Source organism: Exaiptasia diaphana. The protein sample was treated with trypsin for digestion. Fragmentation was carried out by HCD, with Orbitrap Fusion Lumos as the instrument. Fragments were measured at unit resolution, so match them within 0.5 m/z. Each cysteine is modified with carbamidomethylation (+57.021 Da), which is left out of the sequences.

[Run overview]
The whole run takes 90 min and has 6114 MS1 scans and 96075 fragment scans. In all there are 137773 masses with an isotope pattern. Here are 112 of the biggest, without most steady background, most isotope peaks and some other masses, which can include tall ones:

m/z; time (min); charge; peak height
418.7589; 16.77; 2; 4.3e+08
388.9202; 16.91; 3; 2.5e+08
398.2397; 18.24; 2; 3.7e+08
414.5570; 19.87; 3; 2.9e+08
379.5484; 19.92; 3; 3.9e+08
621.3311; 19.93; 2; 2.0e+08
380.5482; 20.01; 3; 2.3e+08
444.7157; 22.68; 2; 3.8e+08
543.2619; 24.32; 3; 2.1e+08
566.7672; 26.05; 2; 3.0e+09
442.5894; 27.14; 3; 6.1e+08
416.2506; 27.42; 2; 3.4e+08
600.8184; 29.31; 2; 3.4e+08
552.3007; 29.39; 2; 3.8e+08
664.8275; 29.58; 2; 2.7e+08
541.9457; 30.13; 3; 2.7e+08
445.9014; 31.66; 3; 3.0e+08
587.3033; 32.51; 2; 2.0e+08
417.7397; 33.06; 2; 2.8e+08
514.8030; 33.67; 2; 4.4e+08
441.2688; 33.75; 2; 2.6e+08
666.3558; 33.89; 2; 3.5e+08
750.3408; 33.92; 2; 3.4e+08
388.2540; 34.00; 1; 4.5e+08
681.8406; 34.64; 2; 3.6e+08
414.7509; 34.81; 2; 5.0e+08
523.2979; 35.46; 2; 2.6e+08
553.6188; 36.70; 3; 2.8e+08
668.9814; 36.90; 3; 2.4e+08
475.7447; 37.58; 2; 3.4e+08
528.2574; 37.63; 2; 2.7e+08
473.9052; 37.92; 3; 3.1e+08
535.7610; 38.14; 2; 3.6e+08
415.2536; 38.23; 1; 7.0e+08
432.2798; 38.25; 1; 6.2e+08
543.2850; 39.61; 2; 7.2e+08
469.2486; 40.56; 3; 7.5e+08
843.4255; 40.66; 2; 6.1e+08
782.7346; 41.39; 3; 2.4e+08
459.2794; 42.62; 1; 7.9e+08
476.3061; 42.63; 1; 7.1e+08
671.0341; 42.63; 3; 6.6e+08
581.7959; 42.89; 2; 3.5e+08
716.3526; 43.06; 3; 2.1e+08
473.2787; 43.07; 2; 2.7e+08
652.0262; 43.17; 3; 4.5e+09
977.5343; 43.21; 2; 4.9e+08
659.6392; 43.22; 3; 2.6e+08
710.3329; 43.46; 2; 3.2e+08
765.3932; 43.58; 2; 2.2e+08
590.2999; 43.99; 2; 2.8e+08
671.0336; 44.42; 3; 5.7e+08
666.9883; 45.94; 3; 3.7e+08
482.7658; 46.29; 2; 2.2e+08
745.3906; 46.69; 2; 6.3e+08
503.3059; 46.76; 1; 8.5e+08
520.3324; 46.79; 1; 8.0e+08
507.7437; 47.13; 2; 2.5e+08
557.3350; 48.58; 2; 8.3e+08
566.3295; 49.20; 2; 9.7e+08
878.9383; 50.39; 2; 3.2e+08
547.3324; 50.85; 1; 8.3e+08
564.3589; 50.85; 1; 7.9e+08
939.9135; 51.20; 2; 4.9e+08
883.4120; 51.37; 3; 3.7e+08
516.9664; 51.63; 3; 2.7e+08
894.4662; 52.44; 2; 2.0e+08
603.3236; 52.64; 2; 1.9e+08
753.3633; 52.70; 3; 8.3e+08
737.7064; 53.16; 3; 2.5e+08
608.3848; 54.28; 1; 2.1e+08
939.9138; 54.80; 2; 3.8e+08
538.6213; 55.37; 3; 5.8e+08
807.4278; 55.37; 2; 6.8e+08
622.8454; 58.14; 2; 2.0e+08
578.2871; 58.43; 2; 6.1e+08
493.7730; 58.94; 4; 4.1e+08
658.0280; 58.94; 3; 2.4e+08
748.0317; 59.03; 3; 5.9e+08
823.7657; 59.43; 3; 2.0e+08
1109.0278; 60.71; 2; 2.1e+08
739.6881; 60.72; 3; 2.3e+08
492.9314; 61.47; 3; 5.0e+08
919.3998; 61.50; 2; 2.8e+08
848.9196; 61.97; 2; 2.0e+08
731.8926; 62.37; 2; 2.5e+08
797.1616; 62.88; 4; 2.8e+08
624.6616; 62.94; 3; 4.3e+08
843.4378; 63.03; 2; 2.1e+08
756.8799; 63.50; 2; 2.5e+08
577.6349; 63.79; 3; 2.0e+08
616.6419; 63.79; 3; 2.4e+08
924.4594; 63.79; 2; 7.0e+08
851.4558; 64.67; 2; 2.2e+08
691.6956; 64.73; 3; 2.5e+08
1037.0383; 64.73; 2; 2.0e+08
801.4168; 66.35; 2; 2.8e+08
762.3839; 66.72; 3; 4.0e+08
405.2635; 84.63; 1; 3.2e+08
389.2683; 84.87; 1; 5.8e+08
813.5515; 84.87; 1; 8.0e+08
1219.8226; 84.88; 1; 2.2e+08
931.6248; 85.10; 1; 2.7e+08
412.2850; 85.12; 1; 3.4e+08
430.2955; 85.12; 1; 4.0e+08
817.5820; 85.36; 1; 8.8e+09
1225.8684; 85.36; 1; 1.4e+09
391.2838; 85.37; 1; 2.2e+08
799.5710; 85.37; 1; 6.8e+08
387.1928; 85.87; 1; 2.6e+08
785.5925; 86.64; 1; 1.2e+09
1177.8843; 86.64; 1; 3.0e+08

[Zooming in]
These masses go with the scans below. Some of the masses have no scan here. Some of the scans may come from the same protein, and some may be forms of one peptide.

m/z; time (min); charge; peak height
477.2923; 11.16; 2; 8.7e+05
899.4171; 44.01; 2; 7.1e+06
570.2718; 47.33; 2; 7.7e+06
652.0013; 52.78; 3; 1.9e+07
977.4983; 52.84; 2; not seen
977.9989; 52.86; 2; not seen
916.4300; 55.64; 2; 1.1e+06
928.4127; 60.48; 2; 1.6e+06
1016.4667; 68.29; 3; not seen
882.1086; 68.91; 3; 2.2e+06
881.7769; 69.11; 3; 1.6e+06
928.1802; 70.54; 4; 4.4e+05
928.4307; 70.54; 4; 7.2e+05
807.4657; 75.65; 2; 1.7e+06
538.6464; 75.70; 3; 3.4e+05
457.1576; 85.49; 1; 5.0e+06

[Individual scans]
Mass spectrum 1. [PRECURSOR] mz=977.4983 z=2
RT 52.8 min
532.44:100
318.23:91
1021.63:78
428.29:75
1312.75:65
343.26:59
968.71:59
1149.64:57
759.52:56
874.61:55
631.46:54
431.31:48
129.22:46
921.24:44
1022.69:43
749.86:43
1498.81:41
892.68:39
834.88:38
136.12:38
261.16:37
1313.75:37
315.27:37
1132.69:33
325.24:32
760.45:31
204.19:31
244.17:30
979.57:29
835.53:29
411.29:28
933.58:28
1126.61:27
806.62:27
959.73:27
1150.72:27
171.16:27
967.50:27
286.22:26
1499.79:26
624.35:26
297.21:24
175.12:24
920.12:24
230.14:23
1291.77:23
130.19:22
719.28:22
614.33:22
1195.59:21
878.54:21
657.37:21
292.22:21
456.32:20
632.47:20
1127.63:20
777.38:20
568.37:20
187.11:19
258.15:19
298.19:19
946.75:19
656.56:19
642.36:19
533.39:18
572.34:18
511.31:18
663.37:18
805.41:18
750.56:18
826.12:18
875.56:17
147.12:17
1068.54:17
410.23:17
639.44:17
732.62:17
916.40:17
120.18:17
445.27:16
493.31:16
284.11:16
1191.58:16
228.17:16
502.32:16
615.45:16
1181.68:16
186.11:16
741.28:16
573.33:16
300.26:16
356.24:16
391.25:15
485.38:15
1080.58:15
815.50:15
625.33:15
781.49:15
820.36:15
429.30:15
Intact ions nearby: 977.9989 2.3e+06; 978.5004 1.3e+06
Proposed sequence: LGDGLGEYQFDKVTLGGGK, 99%
Fragment assignments:
147.12 y1
204.19 y2
261.16 y3
318.23 y4
431.31 y5
532.44 y6
631.46 y7
759.52 y8
874.61 y9
1021.63 y10
511.31 y10^2
1149.64 y11
1312.75 y12
1498.81 y14
749.86 y14^2
806.62 y15^2
834.88 y16^2
892.68 y17^2
921.24 y18^2
171.16 b2
286.22 b3
343.26 b4
456.32 b5
642.36 b7
805.41 b8
933.58 b9
1080.58 b10
1195.59 b11
129.22 y1-H2O
186.11 y2-H2O
244.17 y3-NH3
300.26 y4-H2O
325.24 b4-H2O
624.35 b7-H2O
916.40 b9-NH3
258.15 a3
315.27 a4
428.29 a5
485.38 a6
614.33 a7
777.38 a8
968.71 p-H2O^2
120.18 immonium F
136.12 immonium Y
533.39 y6+i
632.47 y7+i
760.45 y8+i
875.56 y9+i
1022.69 y10+i
1150.72 y11+i
1313.75 y12+i
1499.79 y14+i

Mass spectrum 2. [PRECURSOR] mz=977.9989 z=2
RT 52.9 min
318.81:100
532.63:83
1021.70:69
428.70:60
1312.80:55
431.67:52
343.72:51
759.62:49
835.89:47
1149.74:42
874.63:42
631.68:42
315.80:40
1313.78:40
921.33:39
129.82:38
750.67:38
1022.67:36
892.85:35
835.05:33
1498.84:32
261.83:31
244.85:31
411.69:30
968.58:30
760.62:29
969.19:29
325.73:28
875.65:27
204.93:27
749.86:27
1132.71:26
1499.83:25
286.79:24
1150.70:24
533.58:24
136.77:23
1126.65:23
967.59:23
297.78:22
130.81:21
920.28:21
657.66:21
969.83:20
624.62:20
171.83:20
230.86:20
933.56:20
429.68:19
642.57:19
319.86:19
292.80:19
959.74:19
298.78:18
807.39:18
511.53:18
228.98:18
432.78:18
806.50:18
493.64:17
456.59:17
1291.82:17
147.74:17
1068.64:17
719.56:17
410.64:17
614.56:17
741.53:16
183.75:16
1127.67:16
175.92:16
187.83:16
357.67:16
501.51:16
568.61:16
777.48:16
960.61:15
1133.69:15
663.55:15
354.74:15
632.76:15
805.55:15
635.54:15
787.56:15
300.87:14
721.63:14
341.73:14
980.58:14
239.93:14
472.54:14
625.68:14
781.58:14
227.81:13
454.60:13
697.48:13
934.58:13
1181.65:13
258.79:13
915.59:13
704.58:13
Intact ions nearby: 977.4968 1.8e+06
Proposed sequence: LGDGLGEYQFDKVTLGGGK isolated at M+1, 99%
Fragment assignments:
631.68 y7
759.62 y8
874.63 y9
1021.70 y10
511.53 y10^2
1149.74 y11
1312.80 y12
721.63 y13^2
1498.84 y14
806.50 y15^2
835.05 y16^2
892.85 y17^2
921.33 y18^2
642.57 b7
805.55 b8
933.56 b9
1132.71 y11-NH3
787.56 b8-H2O
915.59 b9-H2O
777.48 a8
968.58 p-H2O^2
632.76 y7+i
760.62 y8+i
875.65 y9+i
934.58 b9+i
1022.67 y10+i
1133.69 y11-NH3+i
1150.70 y11+i
1313.78 y12+i
1499.83 y14+i

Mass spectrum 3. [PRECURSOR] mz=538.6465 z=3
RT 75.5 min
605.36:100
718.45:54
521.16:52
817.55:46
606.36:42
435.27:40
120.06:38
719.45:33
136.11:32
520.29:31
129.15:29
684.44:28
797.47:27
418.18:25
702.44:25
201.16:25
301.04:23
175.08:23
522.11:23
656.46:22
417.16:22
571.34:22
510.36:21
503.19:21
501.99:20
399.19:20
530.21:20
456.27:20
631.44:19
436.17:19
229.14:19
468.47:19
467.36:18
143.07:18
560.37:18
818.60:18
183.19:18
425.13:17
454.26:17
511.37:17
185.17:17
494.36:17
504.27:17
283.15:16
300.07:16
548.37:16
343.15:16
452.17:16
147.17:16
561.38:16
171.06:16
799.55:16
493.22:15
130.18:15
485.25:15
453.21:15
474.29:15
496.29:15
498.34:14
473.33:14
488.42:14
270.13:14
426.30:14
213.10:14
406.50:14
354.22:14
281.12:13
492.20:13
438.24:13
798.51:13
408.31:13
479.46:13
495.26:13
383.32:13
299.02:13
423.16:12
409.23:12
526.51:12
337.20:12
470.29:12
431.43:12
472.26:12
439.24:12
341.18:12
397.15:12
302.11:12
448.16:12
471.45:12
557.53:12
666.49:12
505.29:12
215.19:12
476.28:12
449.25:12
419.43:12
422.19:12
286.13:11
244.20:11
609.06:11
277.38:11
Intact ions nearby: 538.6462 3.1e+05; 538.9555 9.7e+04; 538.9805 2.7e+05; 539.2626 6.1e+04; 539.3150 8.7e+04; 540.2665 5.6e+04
Proposed sequence: VEGIGDLIVLGLPYR, 99%
Fragment assignments:
175.08 y1
435.27 y3
548.37 y4
605.36 y5
718.45 y6
817.55 y7
229.14 b2
286.13 b3
456.27 b5
571.34 b6
797.47 b8
438.24 b5-H2O
201.16 a2
399.19 b4 or b8^2
684.44 b7 or y13-H2O^2
136.11 immonium Y
606.36 y5+i
719.45 y6+i
798.51 b8+i
818.60 y7+i

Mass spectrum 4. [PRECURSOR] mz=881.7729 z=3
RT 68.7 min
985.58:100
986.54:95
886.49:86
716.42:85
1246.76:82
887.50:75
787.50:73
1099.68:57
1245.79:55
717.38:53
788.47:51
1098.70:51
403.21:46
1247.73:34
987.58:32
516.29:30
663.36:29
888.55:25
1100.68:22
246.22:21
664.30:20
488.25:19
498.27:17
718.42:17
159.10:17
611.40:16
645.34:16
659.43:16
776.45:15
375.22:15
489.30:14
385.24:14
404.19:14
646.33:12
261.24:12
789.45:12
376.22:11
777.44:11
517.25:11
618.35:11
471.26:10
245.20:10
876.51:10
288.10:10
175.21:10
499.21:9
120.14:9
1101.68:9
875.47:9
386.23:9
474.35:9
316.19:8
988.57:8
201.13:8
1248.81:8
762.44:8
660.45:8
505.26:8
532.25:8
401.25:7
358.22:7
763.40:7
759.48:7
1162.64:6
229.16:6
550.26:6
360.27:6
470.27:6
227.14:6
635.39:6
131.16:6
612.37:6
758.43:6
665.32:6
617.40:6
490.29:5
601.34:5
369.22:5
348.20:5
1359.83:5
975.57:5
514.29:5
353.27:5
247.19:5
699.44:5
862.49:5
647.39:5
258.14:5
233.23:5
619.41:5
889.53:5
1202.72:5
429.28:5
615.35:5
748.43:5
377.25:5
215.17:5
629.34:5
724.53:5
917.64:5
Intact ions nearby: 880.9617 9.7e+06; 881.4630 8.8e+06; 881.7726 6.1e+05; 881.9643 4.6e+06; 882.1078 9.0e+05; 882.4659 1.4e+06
Proposed sequence: ELQEYFGQFGELTDVYIPKPNR, 98%
Fragment assignments:
175.21 y1
514.29 y4
611.40 y5
724.53 y6
1202.72 y10
917.64 y16^2
663.36 b5
369.22 y3-NH3
353.27 b3-H2O
645.34 b5-H2O
215.17 a2
120.14 immonium F
612.37 y5+i

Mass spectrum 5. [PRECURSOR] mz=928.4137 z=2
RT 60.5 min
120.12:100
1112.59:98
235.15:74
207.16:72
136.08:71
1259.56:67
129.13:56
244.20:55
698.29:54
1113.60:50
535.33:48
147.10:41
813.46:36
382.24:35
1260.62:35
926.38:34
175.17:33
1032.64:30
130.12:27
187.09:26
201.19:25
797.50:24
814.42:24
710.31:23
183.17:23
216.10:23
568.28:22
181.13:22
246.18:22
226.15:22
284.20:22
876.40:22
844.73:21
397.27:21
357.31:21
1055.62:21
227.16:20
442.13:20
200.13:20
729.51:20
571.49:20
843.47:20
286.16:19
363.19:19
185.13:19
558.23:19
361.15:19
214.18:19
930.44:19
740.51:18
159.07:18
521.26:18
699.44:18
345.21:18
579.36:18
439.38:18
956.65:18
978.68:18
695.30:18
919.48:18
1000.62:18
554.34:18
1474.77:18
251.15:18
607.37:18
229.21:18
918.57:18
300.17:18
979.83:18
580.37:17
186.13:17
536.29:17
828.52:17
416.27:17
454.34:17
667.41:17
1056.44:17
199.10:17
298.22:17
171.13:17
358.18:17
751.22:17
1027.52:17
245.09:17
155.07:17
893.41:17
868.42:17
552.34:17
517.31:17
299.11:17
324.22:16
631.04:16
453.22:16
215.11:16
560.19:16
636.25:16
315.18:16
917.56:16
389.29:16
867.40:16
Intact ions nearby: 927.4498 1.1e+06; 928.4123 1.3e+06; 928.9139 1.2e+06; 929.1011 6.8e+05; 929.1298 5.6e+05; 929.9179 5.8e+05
Proposed sequence: AYFSQFGELDYCEVK, 99%
Fragment assignments:
147.10 y1
246.18 y2
535.33 y4
698.29 y5
813.46 y6
926.38 y7
1055.62 y8
1112.59 y9
1259.56 y10
1474.77 y12
235.15 b2
382.24 b3
930.44 b8
129.13 y1-H2O
229.21 y2-NH3
357.31 y3-H2O
517.31 y4-H2O
579.36 b5-H2O
207.16 a2
919.48 p-H2O^2
120.12 immonium F
136.08 immonium Y
536.29 y4+i
699.44 y5+i
814.42 y6+i
1056.44 y8+i
1113.60 y9+i
1260.62 y10+i

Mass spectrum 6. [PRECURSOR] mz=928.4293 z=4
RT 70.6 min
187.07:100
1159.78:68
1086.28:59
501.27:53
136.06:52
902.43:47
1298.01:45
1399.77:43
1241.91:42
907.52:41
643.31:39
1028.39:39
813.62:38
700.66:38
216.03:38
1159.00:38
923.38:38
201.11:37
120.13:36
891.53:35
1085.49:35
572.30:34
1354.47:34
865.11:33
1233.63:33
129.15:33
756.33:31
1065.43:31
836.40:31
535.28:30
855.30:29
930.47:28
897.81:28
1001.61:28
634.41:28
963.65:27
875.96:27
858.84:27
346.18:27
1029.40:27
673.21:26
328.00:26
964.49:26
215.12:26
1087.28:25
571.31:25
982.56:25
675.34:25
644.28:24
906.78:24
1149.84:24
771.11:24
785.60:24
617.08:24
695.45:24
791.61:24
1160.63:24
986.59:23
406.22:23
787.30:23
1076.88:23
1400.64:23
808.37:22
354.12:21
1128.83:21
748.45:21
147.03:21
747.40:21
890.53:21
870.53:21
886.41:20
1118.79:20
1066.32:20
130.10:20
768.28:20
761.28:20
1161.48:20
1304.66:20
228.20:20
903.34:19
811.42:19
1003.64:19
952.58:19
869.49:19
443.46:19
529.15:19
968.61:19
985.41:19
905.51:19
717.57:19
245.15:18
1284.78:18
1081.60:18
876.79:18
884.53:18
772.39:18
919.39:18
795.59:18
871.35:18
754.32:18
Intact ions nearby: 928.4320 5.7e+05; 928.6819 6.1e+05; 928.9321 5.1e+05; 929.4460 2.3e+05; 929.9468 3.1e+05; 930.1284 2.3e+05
Proposed sequence: TLNTEDETVLNYFDELEFHPEHIDISSDTSAK isolated at M+1, 65%; else TLNTEDETVLN[Deamidated]YFDELEFHPEHIDISSDTSAK, 20%; else something else, 15%
The extra dalton could be deamidation or an isotope peak.
Fragment assignments (top candidate):
147.03 y1
406.22 y4
695.45 y7
808.37 y8
923.38 y9
1399.77 y13
906.78 y16^2
963.65 y17^2
1028.39 y18^2
1085.49 y19^2
1159.00 y20^2
1298.01 y22^2
1354.47 y23^2
215.12 b2
1003.64 b9
129.15 y1-H2O
905.51 y9-H2O
985.41 b9-H2O
187.07 a2
120.13 immonium F
136.06 immonium Y
1400.64 y13+i

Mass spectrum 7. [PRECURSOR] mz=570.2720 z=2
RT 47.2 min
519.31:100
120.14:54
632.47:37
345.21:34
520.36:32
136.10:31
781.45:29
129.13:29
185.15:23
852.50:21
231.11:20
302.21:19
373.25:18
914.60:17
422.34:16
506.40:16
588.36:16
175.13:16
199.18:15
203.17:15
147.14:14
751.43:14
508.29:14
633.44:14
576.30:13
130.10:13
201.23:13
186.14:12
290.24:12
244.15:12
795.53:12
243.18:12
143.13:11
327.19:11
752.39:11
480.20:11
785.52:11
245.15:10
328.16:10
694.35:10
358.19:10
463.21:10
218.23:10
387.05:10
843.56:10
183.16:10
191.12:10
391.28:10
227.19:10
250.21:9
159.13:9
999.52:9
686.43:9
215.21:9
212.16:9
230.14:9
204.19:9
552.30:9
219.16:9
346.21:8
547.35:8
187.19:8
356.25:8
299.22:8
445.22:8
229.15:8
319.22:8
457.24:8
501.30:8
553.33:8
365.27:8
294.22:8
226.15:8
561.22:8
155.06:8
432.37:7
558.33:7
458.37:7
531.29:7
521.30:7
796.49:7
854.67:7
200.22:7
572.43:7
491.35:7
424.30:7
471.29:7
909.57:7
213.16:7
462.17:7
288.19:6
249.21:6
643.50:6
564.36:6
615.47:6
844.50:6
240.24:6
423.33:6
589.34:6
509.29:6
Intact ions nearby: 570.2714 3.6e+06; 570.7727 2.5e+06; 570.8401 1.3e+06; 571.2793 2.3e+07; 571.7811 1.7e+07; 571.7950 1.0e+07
Proposed sequence: DDNYLPGFAK, 99%
Fragment assignments:
147.14 y1
218.23 y2
365.27 y3
422.34 y4
519.31 y5
632.47 y6
795.53 y7
909.57 y8
231.11 b2
345.21 b3
508.29 b4
201.23 y2-NH3
615.47 y6-NH3
327.19 b3-H2O
491.35 b4-NH3
203.17 a2
480.20 a4
120.14 immonium F
136.10 immonium Y
423.33 y4+i
509.29 b4+i
520.36 y5+i
633.44 y6+i
796.49 y7+i

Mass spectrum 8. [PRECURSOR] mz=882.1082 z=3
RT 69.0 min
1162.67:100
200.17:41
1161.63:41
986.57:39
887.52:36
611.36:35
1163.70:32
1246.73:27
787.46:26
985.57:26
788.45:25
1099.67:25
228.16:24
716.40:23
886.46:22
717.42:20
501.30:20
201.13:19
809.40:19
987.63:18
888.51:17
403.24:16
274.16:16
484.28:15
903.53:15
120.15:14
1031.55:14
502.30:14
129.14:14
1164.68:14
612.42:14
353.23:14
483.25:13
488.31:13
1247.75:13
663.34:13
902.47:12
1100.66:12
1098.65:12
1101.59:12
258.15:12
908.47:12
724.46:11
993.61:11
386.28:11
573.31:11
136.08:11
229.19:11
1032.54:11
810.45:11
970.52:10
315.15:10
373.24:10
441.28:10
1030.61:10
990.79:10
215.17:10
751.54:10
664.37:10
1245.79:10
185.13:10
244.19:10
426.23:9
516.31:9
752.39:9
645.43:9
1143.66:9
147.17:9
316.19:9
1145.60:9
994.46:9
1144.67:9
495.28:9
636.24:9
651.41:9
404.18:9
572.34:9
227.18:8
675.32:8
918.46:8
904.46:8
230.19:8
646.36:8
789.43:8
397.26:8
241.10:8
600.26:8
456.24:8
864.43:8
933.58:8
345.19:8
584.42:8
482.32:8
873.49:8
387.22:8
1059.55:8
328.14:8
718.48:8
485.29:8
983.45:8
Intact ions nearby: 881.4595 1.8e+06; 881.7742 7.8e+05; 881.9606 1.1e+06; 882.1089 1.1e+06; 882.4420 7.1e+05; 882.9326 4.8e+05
Proposed sequence: ELQEYFGQFGELTDVYIPKPNR isolated at M+1, 99%
Fragment assignments:
386.28 y3
611.36 y5
724.46 y6
887.52 y7
986.57 y8
751.54 y13^2
663.34 b5
353.23 b3-H2O
483.25 b4-NH3
215.17 a2
120.15 immonium F
136.08 immonium Y
612.42 y5+i
888.51 y7+i
987.63 y8+i

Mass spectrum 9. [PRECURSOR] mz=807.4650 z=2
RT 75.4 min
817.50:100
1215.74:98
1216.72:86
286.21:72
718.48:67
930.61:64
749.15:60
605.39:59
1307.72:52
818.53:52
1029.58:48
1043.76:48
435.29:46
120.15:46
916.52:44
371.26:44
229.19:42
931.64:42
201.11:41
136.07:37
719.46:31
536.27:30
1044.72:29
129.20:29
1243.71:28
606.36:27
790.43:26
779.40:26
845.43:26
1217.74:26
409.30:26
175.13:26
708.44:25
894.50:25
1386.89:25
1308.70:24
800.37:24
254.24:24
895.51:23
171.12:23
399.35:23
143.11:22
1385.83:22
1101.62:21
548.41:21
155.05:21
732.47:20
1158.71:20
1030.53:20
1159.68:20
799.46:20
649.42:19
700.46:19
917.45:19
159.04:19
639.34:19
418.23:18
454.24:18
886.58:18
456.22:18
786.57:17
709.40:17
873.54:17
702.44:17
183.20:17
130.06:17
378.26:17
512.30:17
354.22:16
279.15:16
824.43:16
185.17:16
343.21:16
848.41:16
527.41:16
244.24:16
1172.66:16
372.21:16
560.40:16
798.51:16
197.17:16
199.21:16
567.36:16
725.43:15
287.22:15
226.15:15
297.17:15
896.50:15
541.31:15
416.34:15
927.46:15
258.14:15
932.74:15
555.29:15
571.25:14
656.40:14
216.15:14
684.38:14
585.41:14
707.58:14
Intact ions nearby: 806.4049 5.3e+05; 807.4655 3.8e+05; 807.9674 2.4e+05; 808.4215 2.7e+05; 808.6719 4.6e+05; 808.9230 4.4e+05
Same neutral mass as scan 3, in a different charge state and at about the same time. Recurring here: scan 3's b5, b6, y1, y3, y4, y5, y6 and y7.
Proposed sequence: VEGIGDLIVLGLPYR, 99%
Fragment assignments:
175.13 y1
435.29 y3
548.41 y4
605.39 y5
718.48 y6
817.50 y7
409.30 y7^2
930.61 y8
1043.76 y9
1158.71 y10
1215.74 y11
1385.83 y13
229.19 b2
286.21 b3
399.35 b4
456.22 b5
571.25 b6
684.38 b7
418.23 y3-NH3
700.46 y6-H2O
779.40 b8-H2O
201.11 a2
258.14 a3
371.26 a4
798.51 p-H2O^2
136.07 immonium Y
606.36 y5+i
719.46 y6+i
818.53 y7+i
931.64 y8+i
1044.72 y9+i
1216.72 y11+i

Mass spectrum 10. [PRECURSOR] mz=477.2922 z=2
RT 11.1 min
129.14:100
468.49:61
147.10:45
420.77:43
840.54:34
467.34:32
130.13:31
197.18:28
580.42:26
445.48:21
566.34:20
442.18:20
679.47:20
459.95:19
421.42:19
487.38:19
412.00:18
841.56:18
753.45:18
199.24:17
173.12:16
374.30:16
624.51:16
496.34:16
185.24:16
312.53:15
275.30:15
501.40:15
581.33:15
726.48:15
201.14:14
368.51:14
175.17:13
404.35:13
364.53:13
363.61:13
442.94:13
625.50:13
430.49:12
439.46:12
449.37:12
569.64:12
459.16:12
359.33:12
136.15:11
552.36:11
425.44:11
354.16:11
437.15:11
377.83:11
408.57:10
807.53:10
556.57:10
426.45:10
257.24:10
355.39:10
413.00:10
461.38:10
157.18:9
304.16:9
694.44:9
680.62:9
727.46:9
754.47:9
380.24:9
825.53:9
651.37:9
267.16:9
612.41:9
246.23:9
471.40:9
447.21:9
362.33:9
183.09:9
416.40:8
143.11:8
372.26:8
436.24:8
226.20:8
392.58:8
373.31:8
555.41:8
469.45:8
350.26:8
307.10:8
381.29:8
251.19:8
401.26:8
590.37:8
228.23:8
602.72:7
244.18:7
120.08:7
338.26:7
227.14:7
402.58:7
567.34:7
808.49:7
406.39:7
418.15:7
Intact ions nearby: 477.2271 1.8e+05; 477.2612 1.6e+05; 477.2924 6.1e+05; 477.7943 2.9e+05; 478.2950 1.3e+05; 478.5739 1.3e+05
Proposed sequence: LSEHIVKK, 99%
Fragment assignments:
147.10 y1
275.30 y2
374.30 y3
487.38 y4
244.18 y4^2
624.51 y5
753.45 y6
840.54 y7
420.77 y7^2
201.14 b2
467.34 b4
580.42 b5
679.47 b6
807.53 b7
129.14 y1-H2O
257.24 y2-H2O
183.09 b2-H2O
173.12 a2
468.49 p-H2O^2
680.62 b6+i
754.47 y6+i
841.56 y7+i

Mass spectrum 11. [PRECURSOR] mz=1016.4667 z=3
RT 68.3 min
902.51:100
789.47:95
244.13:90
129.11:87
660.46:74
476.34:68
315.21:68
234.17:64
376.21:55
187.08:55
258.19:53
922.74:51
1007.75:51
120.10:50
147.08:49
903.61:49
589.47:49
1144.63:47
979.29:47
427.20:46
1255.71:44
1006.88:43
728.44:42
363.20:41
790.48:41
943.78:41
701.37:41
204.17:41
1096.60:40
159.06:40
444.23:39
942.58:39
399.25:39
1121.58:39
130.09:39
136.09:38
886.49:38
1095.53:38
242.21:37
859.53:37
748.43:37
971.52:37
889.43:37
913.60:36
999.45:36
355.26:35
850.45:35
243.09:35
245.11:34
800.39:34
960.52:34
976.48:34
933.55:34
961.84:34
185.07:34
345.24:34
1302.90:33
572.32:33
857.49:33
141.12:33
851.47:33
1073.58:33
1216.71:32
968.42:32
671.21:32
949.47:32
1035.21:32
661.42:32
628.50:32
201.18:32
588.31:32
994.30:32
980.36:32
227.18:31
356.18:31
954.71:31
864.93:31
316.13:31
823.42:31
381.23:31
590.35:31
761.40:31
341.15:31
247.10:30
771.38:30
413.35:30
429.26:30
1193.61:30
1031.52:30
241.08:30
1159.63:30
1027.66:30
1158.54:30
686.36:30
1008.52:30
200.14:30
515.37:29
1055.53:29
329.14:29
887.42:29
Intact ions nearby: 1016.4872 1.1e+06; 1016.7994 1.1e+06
Proposed sequence: ADQEGDDEDDIKAQEDQELLEALIESK isolated at M+1, 98%
Fragment assignments:
147.08 y1
234.17 y2
363.20 y3
476.34 y4
589.47 y5
660.46 y6
789.47 y7
902.51 y8
1144.63 y10
823.42 y14^2
922.74 y16^2
979.29 y17^2
1158.54 y20^2
187.08 b2
315.21 b3
444.23 b4
129.11 y1-H2O
1027.66 y18-H2O^2
159.06 a2
661.42 y6+i
790.48 y7+i
903.61 y8+i

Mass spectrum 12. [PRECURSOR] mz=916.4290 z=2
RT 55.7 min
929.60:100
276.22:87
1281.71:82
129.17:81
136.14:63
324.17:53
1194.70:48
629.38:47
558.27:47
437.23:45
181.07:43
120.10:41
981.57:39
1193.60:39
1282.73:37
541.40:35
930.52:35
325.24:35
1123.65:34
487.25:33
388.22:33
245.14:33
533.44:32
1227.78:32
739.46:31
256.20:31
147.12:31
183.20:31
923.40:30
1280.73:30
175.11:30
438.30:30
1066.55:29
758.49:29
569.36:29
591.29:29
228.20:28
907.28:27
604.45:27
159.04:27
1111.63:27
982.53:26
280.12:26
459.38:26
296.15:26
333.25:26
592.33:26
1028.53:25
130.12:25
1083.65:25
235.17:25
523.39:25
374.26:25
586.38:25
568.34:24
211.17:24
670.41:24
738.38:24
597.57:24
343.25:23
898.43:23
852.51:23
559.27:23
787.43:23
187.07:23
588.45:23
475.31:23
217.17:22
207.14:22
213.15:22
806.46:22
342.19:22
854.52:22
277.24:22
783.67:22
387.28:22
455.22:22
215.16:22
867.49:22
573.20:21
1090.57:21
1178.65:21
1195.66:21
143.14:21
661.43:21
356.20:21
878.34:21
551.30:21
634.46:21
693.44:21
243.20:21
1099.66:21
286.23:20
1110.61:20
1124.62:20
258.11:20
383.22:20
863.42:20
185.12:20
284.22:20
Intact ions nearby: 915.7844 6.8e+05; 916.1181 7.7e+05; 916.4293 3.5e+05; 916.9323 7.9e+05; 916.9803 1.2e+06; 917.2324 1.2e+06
Proposed sequence: YCINSASIDFQSIGEK, 99%
Fragment assignments:
147.12 y1
276.22 y2
333.25 y3
533.44 y5
661.43 y6
923.40 y8
1123.65 y10
1194.70 y11
1281.71 y12
324.17 b2
437.23 b3
551.30 b4
129.17 y1-H2O
296.15 a2
523.39 a4
120.10 immonium F
1124.62 y10+i
1195.66 y11+i
1282.73 y12+i

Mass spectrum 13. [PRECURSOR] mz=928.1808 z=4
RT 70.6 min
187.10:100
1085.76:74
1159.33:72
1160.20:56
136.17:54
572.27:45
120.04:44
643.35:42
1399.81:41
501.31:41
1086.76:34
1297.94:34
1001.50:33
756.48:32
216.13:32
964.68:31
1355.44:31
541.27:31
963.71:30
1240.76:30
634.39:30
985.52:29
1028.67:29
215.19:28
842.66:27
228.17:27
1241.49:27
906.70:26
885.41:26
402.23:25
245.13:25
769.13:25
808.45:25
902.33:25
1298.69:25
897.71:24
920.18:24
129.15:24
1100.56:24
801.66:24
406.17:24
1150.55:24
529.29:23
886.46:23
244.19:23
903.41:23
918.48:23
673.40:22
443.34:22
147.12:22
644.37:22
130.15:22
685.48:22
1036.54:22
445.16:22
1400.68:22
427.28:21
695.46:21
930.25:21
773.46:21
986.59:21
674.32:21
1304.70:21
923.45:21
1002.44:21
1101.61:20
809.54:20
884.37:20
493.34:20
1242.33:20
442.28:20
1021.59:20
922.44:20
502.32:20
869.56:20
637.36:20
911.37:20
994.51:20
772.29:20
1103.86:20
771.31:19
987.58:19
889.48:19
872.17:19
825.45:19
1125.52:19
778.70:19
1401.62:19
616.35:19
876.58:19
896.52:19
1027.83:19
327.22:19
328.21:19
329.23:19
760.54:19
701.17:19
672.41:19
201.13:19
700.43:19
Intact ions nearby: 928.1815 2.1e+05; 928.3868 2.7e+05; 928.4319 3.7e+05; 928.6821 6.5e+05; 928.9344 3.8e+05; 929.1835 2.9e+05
Proposed sequence: TLNTEDETVLNYFDELEFHPEHIDISSDTSAK, 99%
Fragment assignments:
147.12 y1
406.17 y4
695.46 y7
808.45 y8
923.45 y9
1036.54 y10
1399.81 y13
963.71 y17^2
1085.76 y19^2
1159.33 y20^2
1240.76 y21^2
1297.94 y22^2
215.19 b2
329.23 b3
129.15 y1-H2O
201.13 y2-NH3
541.27 b5-H2O
985.52 b9-H2O
187.10 a2
120.04 immonium F
136.17 immonium Y
986.59 b9-H2O+i
1400.68 y13+i

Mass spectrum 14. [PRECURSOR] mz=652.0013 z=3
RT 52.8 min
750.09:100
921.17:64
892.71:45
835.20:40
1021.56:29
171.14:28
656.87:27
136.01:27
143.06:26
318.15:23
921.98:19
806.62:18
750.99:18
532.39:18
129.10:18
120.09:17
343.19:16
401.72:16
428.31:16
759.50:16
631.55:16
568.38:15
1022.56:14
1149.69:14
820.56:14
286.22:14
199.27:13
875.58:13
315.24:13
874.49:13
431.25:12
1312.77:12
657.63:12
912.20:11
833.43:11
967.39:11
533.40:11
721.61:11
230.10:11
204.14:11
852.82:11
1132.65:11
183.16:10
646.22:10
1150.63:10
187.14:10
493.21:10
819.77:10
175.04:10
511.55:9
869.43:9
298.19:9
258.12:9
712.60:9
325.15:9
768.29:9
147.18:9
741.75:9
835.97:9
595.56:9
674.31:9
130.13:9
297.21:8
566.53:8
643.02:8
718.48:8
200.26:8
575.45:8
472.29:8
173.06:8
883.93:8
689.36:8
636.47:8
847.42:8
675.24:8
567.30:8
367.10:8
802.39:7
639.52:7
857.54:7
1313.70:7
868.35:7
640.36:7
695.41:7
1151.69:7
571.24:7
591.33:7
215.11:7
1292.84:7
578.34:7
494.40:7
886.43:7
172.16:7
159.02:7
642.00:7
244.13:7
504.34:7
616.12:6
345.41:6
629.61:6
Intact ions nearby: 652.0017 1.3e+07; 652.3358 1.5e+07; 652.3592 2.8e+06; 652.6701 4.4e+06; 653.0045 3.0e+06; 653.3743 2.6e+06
Same neutral mass as scan 1, in a different charge state and at about the same time. The peaks in common include that scan's y10^2, y11, y12, y14^2, y15^2, y16^2, y17^2 and y18^2.
Proposed sequence: LGDGLGEYQFDKVTLGGGK, 99%
Fragment assignments:
147.18 y1
204.14 y2
318.15 y4
431.25 y5
532.39 y6
631.55 y7
759.50 y8
874.49 y9
1021.56 y10
511.55 y10^2
1149.69 y11
575.45 y11^2
1312.77 y12
656.87 y12^2
721.61 y13^2
750.09 y14^2
806.62 y15^2
835.20 y16^2
892.71 y17^2
921.17 y18^2
171.14 b2
286.22 b3
343.19 b4
847.42 b16^2
129.10 y1-H2O
187.14 y2-NH3
244.13 y3-NH3
857.54 y9-NH3
1132.65 y11-NH3
325.15 b4-H2O
143.06 a2
258.12 a3
315.24 a4
428.31 a5
646.22 p-H2O^3
120.09 immonium F
136.01 immonium Y
1022.56 y10+i
1150.63 y11+i
1313.70 y12+i

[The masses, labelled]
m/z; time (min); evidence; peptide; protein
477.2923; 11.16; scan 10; LSEHIVKK; Ferritin (A0A913XQE5)
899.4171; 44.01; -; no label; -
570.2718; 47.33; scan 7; DDNYLPGFAK; Ferritin (A0A913XQE5)
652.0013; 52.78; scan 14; LGDGLGEYQFDKVTLGGGK; Ferritin (A0A913XQE5)
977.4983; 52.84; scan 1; LGDGLGEYQFDKVTLGGGK; Ferritin (A0A913XQE5)
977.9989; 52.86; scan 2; LGDGLGEYQFDKVTLGGGK isolated at M+1; Ferritin (A0A913XQE5)
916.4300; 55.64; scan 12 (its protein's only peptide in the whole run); YCINSASIDFQSIGEK; Peptide-methionine (R)-S-oxide reductase (A0A913XI84) (rests on one peptide)
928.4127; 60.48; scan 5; AYFSQFGELDYCEVK; RRM domain-containing protein (A0A913X3R8)
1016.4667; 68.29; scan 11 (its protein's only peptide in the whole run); ADQEGDDEDDIKAQEDQELLEALIESK isolated at M+1; Adenylate kinase 7 (A0A913WVY6) (rests on one peptide)
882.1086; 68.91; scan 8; ELQEYFGQFGELTDVYIPKPNR isolated at M+1; RRM domain-containing protein (A0A913X3R8)
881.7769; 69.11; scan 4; ELQEYFGQFGELTDVYIPKPNR; RRM domain-containing protein (A0A913X3R8)
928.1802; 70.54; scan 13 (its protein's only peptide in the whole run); TLNTEDETVLNYFDELEFHPEHIDISSDTSAK; Adenylate kinase 7 (A0A913WVY6) (rests on one peptide)
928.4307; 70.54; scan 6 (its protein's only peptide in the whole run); TLNTEDETVLNYFDELEFHPEHIDISSDTSAK isolated at M+1 (uncertain); Adenylate kinase 7 (A0A913WVY6) (rests on one peptide)
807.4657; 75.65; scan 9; VEGIGDLIVLGLPYR; RRM domain-containing protein (A0A913X3R8)
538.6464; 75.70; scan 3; VEGIGDLIVLGLPYR; RRM domain-containing protein (A0A913X3R8)
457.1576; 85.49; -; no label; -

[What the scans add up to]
- Scans 1, 2, 7, 10 and 14: 3 peptides of Ferritin (A0A913XQE5). These scans cover residues 23-30, 94-103 and 208-226 of its 226 residues.
- Scans 3, 4, 5, 8 and 9: 3 peptides of RRM domain-containing protein (A0A913X3R8). These scans cover residues 33-47, 55-69 and 136-157 of its 257 residues.
- Scans 6, 11 and 13: 2 peptides of Adenylate kinase 7 (A0A913WVY6). These scans cover residues 408-434 and 546-577 of its 707 residues.